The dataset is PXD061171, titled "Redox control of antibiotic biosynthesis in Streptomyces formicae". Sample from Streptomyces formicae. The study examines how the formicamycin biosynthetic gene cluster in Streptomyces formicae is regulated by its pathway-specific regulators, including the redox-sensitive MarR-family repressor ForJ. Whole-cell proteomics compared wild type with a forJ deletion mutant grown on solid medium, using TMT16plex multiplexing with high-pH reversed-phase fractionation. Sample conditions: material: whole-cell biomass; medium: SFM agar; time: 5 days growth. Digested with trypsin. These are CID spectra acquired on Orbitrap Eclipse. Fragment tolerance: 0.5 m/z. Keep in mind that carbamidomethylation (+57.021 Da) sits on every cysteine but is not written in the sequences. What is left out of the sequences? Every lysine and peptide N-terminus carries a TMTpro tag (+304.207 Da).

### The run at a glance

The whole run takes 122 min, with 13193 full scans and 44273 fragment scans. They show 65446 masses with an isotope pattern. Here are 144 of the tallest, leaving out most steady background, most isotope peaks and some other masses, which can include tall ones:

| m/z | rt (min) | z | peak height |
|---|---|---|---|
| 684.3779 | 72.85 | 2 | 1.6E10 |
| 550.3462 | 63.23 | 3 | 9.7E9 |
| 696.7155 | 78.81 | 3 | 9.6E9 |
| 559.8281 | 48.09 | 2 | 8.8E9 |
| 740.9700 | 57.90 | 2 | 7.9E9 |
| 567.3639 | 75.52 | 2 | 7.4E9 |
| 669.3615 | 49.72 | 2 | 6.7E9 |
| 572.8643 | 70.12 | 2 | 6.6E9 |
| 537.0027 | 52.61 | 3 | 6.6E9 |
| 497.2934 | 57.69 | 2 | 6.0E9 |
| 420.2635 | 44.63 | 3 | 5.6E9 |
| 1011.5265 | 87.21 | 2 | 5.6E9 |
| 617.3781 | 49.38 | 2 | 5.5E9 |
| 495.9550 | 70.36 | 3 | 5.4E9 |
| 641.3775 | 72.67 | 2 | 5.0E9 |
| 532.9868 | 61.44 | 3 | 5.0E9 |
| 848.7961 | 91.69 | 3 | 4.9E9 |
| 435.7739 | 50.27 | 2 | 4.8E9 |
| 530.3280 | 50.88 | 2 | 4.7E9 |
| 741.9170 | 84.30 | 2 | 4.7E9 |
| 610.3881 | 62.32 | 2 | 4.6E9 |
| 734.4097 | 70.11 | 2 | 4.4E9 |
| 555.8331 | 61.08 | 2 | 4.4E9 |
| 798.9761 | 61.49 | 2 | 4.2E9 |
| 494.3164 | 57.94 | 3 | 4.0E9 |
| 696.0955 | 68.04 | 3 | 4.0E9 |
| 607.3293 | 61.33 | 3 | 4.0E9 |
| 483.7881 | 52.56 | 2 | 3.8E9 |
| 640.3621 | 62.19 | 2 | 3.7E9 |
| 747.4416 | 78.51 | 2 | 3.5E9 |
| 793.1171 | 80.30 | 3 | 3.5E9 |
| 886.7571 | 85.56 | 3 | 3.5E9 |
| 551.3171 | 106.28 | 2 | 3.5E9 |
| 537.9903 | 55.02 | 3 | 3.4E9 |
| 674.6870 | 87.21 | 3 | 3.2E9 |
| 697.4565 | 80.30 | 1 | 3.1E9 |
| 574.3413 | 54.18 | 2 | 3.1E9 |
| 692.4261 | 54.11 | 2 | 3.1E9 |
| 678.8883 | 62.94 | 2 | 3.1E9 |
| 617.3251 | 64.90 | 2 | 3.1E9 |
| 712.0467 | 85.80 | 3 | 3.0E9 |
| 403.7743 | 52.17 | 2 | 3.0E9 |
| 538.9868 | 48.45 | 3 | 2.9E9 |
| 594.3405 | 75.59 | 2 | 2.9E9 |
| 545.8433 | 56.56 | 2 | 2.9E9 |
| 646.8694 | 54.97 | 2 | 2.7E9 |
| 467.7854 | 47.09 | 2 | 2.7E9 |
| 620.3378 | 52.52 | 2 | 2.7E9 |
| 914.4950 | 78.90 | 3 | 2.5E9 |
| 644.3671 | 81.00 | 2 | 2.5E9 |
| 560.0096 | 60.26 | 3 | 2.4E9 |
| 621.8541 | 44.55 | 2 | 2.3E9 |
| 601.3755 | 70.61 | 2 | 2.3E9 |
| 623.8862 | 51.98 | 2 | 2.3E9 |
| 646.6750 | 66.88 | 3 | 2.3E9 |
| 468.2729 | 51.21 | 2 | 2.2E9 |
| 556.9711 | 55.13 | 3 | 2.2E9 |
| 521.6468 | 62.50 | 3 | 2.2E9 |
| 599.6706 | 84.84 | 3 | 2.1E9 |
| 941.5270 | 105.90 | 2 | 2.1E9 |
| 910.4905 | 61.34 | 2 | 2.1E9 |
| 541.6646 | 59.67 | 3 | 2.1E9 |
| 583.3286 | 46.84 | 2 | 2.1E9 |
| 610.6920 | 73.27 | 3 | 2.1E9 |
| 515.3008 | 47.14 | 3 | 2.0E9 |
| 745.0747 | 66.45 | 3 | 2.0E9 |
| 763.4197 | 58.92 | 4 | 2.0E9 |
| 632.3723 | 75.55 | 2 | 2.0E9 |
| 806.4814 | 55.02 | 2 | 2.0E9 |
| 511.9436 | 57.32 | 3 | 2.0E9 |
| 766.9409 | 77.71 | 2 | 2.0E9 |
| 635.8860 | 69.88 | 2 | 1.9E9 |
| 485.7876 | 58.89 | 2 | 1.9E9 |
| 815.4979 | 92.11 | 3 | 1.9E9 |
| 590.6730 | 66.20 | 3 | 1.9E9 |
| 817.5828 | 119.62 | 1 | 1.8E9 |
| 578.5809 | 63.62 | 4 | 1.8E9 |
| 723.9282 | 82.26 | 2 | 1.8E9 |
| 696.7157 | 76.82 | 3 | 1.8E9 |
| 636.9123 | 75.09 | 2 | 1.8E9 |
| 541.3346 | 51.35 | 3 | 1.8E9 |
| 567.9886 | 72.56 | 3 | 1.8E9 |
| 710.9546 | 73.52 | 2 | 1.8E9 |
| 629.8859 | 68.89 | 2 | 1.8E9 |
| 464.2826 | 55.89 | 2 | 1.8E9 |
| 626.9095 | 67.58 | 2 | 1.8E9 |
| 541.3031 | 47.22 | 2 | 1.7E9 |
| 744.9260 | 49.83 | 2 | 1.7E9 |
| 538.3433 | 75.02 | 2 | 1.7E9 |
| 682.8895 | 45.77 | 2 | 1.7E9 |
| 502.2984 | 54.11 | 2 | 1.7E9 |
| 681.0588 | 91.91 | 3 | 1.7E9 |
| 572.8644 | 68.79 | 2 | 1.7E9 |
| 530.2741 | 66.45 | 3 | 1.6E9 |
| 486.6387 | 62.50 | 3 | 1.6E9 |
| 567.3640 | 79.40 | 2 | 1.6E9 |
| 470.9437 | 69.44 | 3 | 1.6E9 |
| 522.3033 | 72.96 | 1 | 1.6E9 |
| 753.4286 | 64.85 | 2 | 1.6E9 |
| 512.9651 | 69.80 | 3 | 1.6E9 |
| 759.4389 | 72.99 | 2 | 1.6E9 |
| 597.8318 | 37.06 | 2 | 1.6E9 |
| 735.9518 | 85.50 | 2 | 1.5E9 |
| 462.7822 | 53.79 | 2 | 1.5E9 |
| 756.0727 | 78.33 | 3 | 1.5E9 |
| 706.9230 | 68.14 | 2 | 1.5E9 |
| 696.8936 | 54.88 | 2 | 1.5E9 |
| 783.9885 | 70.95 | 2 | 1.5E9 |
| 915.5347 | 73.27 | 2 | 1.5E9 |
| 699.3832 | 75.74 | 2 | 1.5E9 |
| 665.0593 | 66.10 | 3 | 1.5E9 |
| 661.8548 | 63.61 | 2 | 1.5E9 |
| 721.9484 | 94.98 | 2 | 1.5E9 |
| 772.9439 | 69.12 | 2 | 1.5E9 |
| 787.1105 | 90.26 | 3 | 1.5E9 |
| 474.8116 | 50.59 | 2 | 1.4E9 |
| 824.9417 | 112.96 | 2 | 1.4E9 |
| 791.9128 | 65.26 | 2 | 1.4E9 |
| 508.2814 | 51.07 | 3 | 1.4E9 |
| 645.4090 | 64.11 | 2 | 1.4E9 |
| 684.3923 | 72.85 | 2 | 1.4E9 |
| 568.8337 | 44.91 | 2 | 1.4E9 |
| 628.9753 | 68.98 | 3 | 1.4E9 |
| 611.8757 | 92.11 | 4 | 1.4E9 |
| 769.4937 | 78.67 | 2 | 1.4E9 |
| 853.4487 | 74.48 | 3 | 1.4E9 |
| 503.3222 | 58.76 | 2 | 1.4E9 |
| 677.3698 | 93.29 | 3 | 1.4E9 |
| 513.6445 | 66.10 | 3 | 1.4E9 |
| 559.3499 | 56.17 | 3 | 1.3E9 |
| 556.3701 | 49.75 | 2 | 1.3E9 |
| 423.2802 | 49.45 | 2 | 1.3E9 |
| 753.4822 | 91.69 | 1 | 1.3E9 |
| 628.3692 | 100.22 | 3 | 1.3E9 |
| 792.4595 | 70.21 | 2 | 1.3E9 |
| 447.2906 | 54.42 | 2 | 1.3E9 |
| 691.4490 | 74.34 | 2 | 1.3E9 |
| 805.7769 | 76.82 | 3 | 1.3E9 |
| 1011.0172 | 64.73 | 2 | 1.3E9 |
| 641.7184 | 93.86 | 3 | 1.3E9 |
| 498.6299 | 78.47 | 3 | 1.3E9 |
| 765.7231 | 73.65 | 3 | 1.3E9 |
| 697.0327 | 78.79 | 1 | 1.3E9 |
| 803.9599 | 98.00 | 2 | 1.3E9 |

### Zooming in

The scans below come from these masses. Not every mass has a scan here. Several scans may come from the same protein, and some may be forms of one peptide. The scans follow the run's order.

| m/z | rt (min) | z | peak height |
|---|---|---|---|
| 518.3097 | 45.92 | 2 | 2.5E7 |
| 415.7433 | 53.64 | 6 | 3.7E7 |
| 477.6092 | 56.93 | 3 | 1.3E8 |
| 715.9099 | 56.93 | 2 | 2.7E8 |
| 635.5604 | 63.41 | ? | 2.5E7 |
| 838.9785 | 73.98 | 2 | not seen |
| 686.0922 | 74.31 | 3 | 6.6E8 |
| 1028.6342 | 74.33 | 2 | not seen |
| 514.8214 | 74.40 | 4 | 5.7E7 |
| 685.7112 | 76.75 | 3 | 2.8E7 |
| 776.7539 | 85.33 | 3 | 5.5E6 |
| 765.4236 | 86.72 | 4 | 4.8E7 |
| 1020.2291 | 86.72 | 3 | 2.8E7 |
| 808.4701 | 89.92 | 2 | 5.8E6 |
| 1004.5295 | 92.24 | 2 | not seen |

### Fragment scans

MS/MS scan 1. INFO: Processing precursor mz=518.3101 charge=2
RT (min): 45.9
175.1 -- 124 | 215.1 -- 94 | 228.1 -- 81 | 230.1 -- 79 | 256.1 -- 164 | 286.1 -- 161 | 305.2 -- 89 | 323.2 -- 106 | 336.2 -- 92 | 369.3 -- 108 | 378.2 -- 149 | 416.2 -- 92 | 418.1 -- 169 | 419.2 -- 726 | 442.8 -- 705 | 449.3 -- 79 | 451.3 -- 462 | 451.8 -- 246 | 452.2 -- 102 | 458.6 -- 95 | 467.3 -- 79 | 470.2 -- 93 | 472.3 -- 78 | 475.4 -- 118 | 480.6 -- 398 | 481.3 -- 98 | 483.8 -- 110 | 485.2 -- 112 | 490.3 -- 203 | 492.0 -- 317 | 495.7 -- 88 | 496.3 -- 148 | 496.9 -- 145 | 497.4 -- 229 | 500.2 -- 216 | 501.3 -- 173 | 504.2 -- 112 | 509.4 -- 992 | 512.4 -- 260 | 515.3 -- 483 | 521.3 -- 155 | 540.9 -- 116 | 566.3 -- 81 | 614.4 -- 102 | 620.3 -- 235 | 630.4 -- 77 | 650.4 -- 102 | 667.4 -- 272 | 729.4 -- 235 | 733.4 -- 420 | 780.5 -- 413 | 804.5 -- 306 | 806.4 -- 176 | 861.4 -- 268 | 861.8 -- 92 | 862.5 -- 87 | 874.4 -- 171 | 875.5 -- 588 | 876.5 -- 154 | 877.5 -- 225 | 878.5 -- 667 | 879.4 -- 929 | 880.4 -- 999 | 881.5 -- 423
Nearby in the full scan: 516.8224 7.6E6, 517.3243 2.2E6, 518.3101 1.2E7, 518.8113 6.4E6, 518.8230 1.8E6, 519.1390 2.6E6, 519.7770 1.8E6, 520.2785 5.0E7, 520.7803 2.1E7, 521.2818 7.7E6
Possible sequences:
* TDVIAGR (low)
* TDVLAGR (low)
Mass alone cannot separate the I and L versions.
Source protein: histidine kinase (J4032_09335, A0ABY3WGL4)
Fragment assignments, taking the likeliest candidate: {"175.1": "y1", "215.1": "y2-NH3", "378.2": "a1", "416.2": "y4", "509.4": "p-H2O²⁺", "515.3": "y5", "521.3": "b2", "620.3": "b3", "630.4": "y6", "733.4": "b4", "804.5": "b5", "861.4": "b6"}

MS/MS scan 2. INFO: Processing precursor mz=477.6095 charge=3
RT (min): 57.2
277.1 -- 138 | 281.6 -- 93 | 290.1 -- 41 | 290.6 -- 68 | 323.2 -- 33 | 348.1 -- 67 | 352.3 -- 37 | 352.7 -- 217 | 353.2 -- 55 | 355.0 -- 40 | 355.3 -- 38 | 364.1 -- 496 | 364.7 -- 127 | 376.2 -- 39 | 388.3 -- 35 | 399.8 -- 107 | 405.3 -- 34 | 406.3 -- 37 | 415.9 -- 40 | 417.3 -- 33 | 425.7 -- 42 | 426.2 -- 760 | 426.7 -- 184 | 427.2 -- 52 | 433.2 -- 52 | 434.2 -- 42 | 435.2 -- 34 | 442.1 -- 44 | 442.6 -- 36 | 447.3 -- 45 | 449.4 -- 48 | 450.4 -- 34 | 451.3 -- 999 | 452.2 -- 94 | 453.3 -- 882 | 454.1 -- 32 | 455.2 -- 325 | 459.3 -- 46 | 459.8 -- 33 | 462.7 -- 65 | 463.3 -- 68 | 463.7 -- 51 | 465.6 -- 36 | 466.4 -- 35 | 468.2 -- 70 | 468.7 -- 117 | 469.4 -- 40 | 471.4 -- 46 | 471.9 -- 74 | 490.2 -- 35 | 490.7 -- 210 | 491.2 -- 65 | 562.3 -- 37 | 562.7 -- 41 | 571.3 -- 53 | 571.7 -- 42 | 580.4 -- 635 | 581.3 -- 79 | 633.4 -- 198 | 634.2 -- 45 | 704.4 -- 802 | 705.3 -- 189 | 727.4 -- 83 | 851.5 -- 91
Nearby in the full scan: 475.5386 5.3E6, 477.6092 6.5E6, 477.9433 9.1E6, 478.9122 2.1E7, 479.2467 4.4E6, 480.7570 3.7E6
Possible sequences:
* EAGAAFEK (high)
Source protein: Sugar ABC transporter, sugar-binding protein (KY5_1999c, A0A291Q6B2)
Fragment assignments: {"352.7": "b5²⁺", "364.1": "y3²⁺", "399.8": "y4²⁺", "426.2": "b6²⁺", "451.3": "y1", "452.2": "y1 iso1", "580.4": "y2", "581.3": "y2 iso1", "633.4": "b4", "704.4": "b5", "705.3": "b5 iso1", "727.4": "y3", "851.5": "b6"}

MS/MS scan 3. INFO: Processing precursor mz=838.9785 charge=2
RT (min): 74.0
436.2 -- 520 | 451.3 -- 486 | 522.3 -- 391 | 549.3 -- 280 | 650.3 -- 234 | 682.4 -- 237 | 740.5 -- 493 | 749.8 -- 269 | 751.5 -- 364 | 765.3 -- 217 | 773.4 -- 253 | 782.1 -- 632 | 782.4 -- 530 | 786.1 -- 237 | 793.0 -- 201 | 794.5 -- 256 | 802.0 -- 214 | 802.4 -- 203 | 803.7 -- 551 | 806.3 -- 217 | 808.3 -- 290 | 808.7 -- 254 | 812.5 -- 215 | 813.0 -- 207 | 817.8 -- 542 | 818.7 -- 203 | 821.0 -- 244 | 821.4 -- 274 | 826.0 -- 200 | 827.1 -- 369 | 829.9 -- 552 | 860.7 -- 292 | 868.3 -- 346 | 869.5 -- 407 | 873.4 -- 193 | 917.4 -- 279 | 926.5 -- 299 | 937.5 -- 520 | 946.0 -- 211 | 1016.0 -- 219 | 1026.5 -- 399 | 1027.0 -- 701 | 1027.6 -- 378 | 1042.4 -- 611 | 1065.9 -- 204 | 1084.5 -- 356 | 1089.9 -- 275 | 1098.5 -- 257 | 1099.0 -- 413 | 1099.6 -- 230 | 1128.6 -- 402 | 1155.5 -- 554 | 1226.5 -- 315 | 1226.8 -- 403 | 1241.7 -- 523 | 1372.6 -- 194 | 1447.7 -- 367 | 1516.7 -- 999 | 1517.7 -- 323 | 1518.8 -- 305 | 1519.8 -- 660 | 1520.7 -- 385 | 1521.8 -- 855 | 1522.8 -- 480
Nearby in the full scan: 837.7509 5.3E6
Possible sequences:
* MLTTGEFAAK (high)
Source protein: Sugar ABC transporter, sugar-binding protein (KY5_1999c, A0A291Q6B2)
Fragment assignments: {"436.2": "b1", "451.3": "y1", "522.3": "y2", "549.3": "b2", "650.3": "b3", "740.5": "y4", "751.5": "b4", "808.3": "b5", "829.9": "p-H2O²⁺", "869.5": "y5", "926.5": "y6", "937.5": "b6", "1027.6": "y7", "1084.5": "b7", "1128.6": "y8", "1155.5": "b8", "1241.7": "y9"}

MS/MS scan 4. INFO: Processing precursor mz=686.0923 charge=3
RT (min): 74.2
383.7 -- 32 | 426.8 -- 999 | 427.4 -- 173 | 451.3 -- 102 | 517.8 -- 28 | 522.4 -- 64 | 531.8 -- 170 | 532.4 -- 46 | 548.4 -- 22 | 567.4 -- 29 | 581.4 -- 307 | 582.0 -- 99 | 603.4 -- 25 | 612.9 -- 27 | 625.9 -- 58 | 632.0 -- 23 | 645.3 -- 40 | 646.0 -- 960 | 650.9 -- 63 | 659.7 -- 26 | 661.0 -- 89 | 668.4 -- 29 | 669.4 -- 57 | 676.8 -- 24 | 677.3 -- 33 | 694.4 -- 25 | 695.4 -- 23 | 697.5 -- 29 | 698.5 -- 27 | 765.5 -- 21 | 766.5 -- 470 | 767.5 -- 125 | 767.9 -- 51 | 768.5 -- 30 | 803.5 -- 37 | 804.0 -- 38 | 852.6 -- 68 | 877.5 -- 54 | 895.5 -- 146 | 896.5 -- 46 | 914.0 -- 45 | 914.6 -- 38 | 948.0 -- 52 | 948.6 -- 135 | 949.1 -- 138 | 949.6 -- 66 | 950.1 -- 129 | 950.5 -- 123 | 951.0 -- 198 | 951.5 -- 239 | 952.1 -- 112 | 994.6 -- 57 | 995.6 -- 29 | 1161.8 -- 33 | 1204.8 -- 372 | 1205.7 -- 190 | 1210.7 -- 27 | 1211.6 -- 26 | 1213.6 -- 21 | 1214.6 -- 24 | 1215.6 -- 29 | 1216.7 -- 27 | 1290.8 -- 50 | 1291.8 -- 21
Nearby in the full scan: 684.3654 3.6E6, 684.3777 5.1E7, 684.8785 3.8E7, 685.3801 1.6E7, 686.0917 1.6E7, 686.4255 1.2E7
Possible sequences:
* KDPLVEPFAK (high)
Source protein: Sugar ABC transporter, sugar-binding protein (KY5_1999c, A0A291Q6B2)
Fragment assignments: {"426.8": "b2²⁺", "451.3": "y1", "522.4": "y2", "531.8": "b4²⁺", "581.4": "b5²⁺", "646.0": "b6²⁺", "669.4": "y3", "766.5": "y4", "767.5": "y4 iso1", "767.9": "b8²⁺", "803.5": "b9²⁺", "852.6": "b2", "877.5": "y5-H2O", "895.5": "y5", "896.5": "y5 iso1", "994.6": "y6", "995.6": "y6 iso1", "1161.8": "b5", "1204.8": "y8", "1205.7": "y8 iso1", "1290.8": "b6", "1291.8": "b6 iso1"}

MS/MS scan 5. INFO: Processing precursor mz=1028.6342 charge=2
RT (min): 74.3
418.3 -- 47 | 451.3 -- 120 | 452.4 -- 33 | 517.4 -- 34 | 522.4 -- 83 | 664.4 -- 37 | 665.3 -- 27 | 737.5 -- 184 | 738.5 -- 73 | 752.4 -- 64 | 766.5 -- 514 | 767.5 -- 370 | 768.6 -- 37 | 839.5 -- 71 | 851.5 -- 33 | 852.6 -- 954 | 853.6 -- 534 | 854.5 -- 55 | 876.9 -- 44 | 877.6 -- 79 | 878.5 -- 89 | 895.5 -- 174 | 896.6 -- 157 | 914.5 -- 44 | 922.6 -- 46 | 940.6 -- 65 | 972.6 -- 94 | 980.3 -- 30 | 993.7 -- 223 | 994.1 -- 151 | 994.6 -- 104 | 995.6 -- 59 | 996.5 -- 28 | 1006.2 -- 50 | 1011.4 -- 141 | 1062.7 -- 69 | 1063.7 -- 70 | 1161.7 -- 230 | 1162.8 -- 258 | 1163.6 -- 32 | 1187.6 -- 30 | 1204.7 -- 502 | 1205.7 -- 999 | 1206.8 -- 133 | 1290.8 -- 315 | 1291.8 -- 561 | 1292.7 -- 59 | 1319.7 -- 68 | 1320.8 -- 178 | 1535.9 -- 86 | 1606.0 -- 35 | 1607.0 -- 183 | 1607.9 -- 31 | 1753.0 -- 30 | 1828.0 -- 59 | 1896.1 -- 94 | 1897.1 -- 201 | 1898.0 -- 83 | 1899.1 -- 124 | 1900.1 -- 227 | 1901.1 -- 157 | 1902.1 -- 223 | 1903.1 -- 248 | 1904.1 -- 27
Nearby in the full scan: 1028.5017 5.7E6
Same neutral mass as scan 4, at another charge and at about the same time. Shared peaks include scan 4's b5, b6, y1, y2, y4, y5, y6 and y8.
Possible sequences:
* KDPLVEPFAK (high)
Source protein: Sugar ABC transporter, sugar-binding protein (KY5_1999c, A0A291Q6B2)
Fragment assignments: {"451.3": "y1", "452.4": "y1 iso1", "522.4": "y2", "737.5": "b1", "738.5": "b1 iso1", "766.5": "y4", "852.6": "b2", "853.6": "b2 iso1", "877.6": "y5-H2O", "878.5": "y5-NH3", "895.5": "y5", "994.6": "y6", "995.6": "y6 iso1", "1062.7": "b4", "1161.7": "b5", "1187.6": "y8-NH3", "1204.7": "y8", "1290.8": "b6", "1319.7": "y9", "1606.0": "b9"}

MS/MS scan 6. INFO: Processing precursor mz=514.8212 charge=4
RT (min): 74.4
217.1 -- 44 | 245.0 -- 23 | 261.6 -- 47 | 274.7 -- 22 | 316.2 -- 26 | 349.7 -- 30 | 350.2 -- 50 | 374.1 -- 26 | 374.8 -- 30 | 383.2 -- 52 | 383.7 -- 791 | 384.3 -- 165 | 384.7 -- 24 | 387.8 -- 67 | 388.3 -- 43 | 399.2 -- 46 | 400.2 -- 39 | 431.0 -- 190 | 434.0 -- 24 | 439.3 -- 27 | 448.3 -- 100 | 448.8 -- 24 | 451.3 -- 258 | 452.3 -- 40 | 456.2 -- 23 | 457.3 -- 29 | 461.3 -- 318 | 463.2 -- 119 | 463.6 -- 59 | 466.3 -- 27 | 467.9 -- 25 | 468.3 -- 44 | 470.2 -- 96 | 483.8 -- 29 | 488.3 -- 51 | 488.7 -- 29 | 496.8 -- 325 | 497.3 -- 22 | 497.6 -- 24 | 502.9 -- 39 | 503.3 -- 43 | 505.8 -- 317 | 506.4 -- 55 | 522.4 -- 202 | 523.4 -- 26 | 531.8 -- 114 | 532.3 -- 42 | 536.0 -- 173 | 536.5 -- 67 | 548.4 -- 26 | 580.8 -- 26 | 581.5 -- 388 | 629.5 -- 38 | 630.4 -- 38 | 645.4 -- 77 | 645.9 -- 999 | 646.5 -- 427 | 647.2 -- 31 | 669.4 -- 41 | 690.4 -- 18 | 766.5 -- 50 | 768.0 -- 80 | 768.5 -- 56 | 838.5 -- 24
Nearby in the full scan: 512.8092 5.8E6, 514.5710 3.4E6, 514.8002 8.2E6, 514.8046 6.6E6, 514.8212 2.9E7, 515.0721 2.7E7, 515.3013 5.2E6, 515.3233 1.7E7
Same neutral mass as scan 4, in a different charge state and at about the same time. Recurring here: scan 4's b4²⁺, b5²⁺, b6²⁺, y1, y2, y3 and y4.
Possible sequences:
* KDPLVEPFAK (high)
Source protein: Sugar ABC transporter, sugar-binding protein (KY5_1999c, A0A291Q6B2)
Fragment assignments: {"383.7": "y4²⁺", "448.3": "y5²⁺", "451.3": "y1", "452.3": "y1 iso1", "522.4": "y2", "523.4": "y2 iso1", "531.8": "b4²⁺", "581.5": "b5²⁺", "645.9": "b6²⁺", "669.4": "y3", "766.5": "y4"}

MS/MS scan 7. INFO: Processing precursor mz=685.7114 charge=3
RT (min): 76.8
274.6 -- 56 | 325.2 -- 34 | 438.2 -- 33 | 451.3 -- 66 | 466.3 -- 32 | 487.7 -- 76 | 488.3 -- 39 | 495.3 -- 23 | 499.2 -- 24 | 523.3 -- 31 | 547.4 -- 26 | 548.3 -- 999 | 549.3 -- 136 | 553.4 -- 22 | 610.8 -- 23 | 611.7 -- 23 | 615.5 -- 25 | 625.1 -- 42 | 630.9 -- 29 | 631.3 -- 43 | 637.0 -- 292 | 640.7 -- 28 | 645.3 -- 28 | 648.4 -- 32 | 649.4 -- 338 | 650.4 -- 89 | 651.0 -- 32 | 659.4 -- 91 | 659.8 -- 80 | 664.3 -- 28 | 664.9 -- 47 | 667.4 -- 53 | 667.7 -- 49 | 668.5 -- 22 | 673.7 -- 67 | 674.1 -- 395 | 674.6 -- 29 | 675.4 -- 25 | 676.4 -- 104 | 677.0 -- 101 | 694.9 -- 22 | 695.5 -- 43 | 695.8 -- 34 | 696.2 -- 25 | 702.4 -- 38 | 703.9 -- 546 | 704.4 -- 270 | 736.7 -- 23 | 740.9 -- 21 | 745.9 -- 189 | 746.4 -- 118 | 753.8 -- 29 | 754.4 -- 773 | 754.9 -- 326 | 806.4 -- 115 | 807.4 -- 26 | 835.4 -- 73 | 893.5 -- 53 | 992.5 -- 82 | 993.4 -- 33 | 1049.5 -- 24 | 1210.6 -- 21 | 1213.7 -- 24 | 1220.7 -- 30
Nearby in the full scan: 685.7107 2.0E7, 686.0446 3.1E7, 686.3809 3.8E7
Possible sequences:
* GEIAMSVGGNWTPK (high)
Source protein: Sugar ABC transporter, sugar-binding protein (KY5_1999c, A0A291Q6B2)
Fragment assignments: {"274.6": "y2²⁺", "325.2": "y3²⁺", "451.3": "y1", "548.3": "y2", "549.3": "y2 iso1", "610.8": "b10²⁺", "649.4": "y3", "650.4": "y3 iso1", "703.9": "b11²⁺", "754.4": "b12²⁺", "806.4": "b5", "807.4": "b5 iso1", "835.4": "y4", "893.5": "b6", "992.5": "b7", "993.4": "b7 iso1", "1049.5": "b8", "1220.7": "b10"}

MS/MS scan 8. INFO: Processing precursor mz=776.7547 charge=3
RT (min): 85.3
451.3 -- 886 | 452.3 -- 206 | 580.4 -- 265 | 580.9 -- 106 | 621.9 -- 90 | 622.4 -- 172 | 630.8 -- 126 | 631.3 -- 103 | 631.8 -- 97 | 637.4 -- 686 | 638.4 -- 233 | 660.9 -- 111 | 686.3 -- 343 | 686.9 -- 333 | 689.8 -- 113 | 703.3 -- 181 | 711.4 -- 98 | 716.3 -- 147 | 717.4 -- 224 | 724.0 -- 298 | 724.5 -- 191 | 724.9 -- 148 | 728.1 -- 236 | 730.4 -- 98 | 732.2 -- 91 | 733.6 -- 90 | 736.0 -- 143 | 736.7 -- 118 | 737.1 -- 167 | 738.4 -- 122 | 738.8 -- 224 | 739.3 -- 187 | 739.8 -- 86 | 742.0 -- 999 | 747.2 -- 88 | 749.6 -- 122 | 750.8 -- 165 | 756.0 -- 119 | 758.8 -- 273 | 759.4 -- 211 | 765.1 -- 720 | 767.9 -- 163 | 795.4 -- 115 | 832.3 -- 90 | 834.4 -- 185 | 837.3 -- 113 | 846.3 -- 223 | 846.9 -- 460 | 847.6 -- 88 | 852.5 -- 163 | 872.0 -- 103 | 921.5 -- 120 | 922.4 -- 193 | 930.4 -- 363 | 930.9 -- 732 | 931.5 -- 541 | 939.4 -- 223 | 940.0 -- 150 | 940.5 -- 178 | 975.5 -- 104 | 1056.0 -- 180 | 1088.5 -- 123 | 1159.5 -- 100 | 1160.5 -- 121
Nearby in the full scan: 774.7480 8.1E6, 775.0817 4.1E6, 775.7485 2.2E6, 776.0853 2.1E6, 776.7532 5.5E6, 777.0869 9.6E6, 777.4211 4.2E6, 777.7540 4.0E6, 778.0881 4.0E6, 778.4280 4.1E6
Possible sequences:
* IWGAGGELATESGGTWK (high)
Source protein: Sugar ABC transporter, sugar-binding protein (KY5_1999c, A0A291Q6B2)
Fragment assignments: {"451.3": "y1", "452.3": "y1 iso1", "580.4": "b9²⁺", "630.8": "b10²⁺", "637.4": "y2", "638.4": "y2 iso1", "686.3": "b11-H2O²⁺", "742.0": "y11²⁺", "795.4": "y4", "834.4": "y14²⁺ or y5-H2O", "846.9": "b15²⁺", "852.5": "y5", "921.5": "y6-H2O", "930.4": "b16-H2O²⁺", "939.4": "y6 or b16²⁺", "975.5": "b7", "1088.5": "b8"}

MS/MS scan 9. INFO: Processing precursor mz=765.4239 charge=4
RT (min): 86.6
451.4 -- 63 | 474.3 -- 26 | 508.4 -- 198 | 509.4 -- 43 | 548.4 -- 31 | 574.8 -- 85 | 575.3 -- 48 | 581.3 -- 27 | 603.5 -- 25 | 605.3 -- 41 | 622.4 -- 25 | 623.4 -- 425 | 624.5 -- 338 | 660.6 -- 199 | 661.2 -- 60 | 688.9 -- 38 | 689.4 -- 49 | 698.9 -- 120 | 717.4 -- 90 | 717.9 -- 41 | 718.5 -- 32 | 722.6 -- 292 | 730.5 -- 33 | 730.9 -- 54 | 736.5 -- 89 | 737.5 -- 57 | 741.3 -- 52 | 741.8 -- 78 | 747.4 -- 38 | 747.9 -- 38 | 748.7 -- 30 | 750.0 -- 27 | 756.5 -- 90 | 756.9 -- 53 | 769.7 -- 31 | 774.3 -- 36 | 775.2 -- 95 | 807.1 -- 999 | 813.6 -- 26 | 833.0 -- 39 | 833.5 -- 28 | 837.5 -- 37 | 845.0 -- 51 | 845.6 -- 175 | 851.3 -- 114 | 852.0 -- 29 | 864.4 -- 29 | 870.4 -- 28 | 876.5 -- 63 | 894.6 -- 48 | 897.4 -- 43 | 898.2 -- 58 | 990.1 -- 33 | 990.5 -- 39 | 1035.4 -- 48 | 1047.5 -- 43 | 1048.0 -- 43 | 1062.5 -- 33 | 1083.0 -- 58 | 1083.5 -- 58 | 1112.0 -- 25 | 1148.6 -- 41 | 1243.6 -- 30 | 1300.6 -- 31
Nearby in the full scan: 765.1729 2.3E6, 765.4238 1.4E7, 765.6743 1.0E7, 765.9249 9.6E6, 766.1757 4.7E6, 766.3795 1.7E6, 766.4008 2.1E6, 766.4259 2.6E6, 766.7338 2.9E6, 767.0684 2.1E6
Possible sequences:
* ESGLNDDLVEGLKDAGTLDGK (high)
Source protein: Sugar ABC transporter, sugar-binding protein (KY5_1999c, A0A291Q6B2)
Fragment assignments: {"451.4": "y1", "508.4": "y2", "509.4": "y2 iso1", "574.8": "b8²⁺", "605.3": "y3-H2O", "623.4": "y3", "717.4": "b11²⁺", "736.5": "y4", "813.6": "y10²⁺", "837.5": "y5", "894.6": "y6", "990.1": "b13²⁺", "1035.4": "b7", "1047.5": "b14²⁺", "1148.6": "b8"}

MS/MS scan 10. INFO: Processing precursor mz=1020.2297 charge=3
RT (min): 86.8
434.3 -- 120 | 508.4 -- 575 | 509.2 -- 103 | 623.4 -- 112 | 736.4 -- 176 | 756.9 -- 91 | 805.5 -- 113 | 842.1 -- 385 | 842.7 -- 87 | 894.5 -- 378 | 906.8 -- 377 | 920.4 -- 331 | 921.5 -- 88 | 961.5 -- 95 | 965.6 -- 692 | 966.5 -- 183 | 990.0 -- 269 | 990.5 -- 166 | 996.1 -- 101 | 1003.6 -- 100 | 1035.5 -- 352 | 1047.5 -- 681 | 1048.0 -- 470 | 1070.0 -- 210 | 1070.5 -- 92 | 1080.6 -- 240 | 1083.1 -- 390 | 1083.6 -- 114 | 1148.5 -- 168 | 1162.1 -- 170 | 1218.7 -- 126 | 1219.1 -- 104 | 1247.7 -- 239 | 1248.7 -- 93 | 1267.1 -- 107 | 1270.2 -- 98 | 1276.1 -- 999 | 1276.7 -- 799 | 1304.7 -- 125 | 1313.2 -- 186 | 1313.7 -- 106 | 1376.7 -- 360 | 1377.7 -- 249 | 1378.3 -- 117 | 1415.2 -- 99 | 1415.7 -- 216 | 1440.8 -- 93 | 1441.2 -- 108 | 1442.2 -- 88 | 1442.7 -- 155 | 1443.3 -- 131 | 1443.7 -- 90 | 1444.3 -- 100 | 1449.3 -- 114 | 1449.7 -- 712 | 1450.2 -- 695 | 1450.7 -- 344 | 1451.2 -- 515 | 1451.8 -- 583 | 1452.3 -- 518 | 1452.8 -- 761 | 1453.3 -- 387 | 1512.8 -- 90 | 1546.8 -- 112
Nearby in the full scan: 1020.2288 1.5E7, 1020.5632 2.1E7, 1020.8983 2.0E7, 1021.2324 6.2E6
Same neutral mass as scan 9, in a different charge state and at about the same time. The peaks in common include that scan's b7, b8, b13²⁺, b14²⁺, y2, y3, y4 and y6.
Possible sequences:
* ESGLNDDLVEGLKDAGTLDGK (high)
Source protein: Sugar ABC transporter, sugar-binding protein (KY5_1999c, A0A291Q6B2)
Fragment assignments: {"434.3": "b1", "508.4": "y2", "509.2": "y2 iso1", "623.4": "y3", "736.4": "y4", "756.9": "y9²⁺", "805.5": "b5", "842.1": "y11²⁺", "894.5": "y6", "906.8": "y12²⁺", "920.4": "b6", "921.5": "b6 iso1", "965.6": "y7", "966.5": "y7 iso1", "990.0": "b13²⁺", "1003.6": "y14-H2O²⁺", "1035.5": "b7", "1047.5": "b14²⁺", "1070.0": "y15²⁺", "1080.6": "y8", "1083.1": "b15²⁺", "1148.5": "b8", "1162.1": "b17²⁺", "1218.7": "b18²⁺", "1247.7": "b9", "1248.7": "b9 iso1", "1267.1": "b19-H2O²⁺", "1276.1": "b19²⁺", "1313.2": "y20²⁺", "1376.7": "b10", "1377.7": "b10 iso1", "1415.7": "b11-H2O", "1512.8": "y9", "1546.8": "b12"}

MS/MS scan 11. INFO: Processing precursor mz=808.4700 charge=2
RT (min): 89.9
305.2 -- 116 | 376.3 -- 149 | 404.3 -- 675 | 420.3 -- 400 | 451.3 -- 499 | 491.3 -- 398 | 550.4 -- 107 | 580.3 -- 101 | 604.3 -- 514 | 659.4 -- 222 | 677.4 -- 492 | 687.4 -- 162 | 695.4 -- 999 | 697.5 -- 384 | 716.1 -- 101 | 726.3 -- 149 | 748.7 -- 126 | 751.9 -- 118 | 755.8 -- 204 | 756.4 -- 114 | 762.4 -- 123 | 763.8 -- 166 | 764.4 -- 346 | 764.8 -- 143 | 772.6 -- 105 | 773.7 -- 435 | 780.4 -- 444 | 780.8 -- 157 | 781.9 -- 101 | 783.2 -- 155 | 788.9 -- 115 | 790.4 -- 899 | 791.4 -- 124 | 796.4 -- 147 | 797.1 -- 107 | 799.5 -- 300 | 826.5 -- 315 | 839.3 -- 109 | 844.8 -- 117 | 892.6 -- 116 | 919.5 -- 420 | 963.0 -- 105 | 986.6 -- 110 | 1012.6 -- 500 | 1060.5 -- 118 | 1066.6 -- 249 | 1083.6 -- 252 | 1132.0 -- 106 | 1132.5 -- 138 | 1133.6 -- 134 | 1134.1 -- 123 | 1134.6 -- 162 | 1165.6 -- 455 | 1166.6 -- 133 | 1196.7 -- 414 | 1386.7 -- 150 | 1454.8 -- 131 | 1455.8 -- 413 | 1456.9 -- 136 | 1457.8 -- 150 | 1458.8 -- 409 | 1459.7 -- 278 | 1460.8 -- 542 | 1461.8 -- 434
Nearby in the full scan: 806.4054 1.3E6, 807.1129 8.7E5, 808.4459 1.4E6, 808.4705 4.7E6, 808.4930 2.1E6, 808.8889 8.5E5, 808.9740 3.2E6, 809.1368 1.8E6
Possible sequences:
* DLAWEFVK (high)
Source protein: Sugar ABC transporter, sugar-binding protein (KY5_1999c, A0A291Q6B2)
Fragment assignments: {"420.3": "b1", "451.3": "y1", "550.4": "y2", "604.3": "b3", "697.5": "y3", "790.4": "b4", "791.4": "b4 iso1", "799.5": "p-H2O²⁺", "826.5": "y4", "919.5": "b5", "1012.6": "y5", "1066.6": "b6", "1083.6": "y6", "1165.6": "b7", "1166.6": "b7 iso1", "1196.7": "y7"}

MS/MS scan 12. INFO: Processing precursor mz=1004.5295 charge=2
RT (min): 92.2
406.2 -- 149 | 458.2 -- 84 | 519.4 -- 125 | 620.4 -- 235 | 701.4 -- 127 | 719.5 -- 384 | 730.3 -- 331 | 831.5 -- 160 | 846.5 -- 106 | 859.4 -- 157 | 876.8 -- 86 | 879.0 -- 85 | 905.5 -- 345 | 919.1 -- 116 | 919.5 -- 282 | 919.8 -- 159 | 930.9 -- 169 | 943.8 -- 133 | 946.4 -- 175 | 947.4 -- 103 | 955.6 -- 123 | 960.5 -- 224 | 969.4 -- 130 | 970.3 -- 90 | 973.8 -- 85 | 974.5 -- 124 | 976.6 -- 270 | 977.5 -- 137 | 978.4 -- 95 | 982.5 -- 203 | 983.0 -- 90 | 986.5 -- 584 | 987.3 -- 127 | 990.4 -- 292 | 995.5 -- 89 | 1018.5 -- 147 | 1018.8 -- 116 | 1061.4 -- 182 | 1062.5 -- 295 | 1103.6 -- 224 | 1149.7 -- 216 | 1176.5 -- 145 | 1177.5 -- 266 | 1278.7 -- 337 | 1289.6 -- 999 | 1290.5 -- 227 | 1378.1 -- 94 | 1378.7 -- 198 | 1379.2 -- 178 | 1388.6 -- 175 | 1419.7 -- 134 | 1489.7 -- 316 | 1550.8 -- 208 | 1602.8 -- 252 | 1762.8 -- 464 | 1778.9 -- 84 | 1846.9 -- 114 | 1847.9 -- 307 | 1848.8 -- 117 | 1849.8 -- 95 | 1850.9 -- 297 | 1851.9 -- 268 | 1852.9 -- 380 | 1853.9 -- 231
Possible sequences:
* TLTVWIMEGTNPDAR (high)
Source protein: Sugar ABC transporter, sugar-binding protein (KY5_1999c, A0A291Q6B2)
Fragment assignments: {"406.2": "b1", "458.2": "y4", "519.4": "b2", "620.4": "b3", "701.4": "b4-H2O", "719.5": "b4", "730.3": "y7", "859.4": "y8", "905.5": "b5", "990.4": "y9", "995.5": "p-H2O²⁺", "1018.5": "b6", "1103.6": "y10", "1149.7": "b7", "1278.7": "b8", "1289.6": "y11", "1290.5": "y11 iso1", "1388.6": "y12", "1489.7": "y13", "1550.8": "b11", "1602.8": "y14", "1762.8": "b13"}

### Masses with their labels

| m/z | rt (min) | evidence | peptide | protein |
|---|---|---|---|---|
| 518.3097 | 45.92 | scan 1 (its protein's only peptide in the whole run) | TDVIAGR (I or L uncertain) | histidine kinase (A0ABY3WGL4) (rests on one peptide) |
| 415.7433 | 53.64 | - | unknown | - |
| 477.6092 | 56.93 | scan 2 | EAGAAFEK | Sugar ABC transporter, sugar-binding protein (A0A291Q6B2) |
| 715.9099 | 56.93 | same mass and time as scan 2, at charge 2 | EAGAAFEK | Sugar ABC transporter, sugar-binding protein (A0A291Q6B2) |
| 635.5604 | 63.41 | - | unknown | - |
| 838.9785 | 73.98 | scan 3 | MLTTGEFAAK | Sugar ABC transporter, sugar-binding protein (A0A291Q6B2) |
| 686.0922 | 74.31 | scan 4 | KDPLVEPFAK | Sugar ABC transporter, sugar-binding protein (A0A291Q6B2) |
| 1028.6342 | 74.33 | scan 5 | KDPLVEPFAK | Sugar ABC transporter, sugar-binding protein (A0A291Q6B2) |
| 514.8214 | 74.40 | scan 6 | KDPLVEPFAK | Sugar ABC transporter, sugar-binding protein (A0A291Q6B2) |
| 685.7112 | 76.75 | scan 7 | GEIAMSVGGNWTPK | Sugar ABC transporter, sugar-binding protein (A0A291Q6B2) |
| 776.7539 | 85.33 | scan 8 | IWGAGGELATESGGTWK | Sugar ABC transporter, sugar-binding protein (A0A291Q6B2) |
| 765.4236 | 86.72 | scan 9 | ESGLNDDLVEGLKDAGTLDGK | Sugar ABC transporter, sugar-binding protein (A0A291Q6B2) |
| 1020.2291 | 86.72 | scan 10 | ESGLNDDLVEGLKDAGTLDGK | Sugar ABC transporter, sugar-binding protein (A0A291Q6B2) |
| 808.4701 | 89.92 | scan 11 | DLAWEFVK | Sugar ABC transporter, sugar-binding protein (A0A291Q6B2) |
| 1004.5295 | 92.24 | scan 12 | TLTVWIMEGTNPDAR | Sugar ABC transporter, sugar-binding protein (A0A291Q6B2) |

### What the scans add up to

- Scans 2, 3, 4, 5, 6, 7, 8, 9, 10, 11 and 12: 8 peptides of Sugar ABC transporter, sugar-binding protein (KY5_1999c, A0A291Q6B2). These scans cover residues 40-54, 59-66, 126-146, 211-227, 271-284, 328-345 and 367-376 of its 433 residues.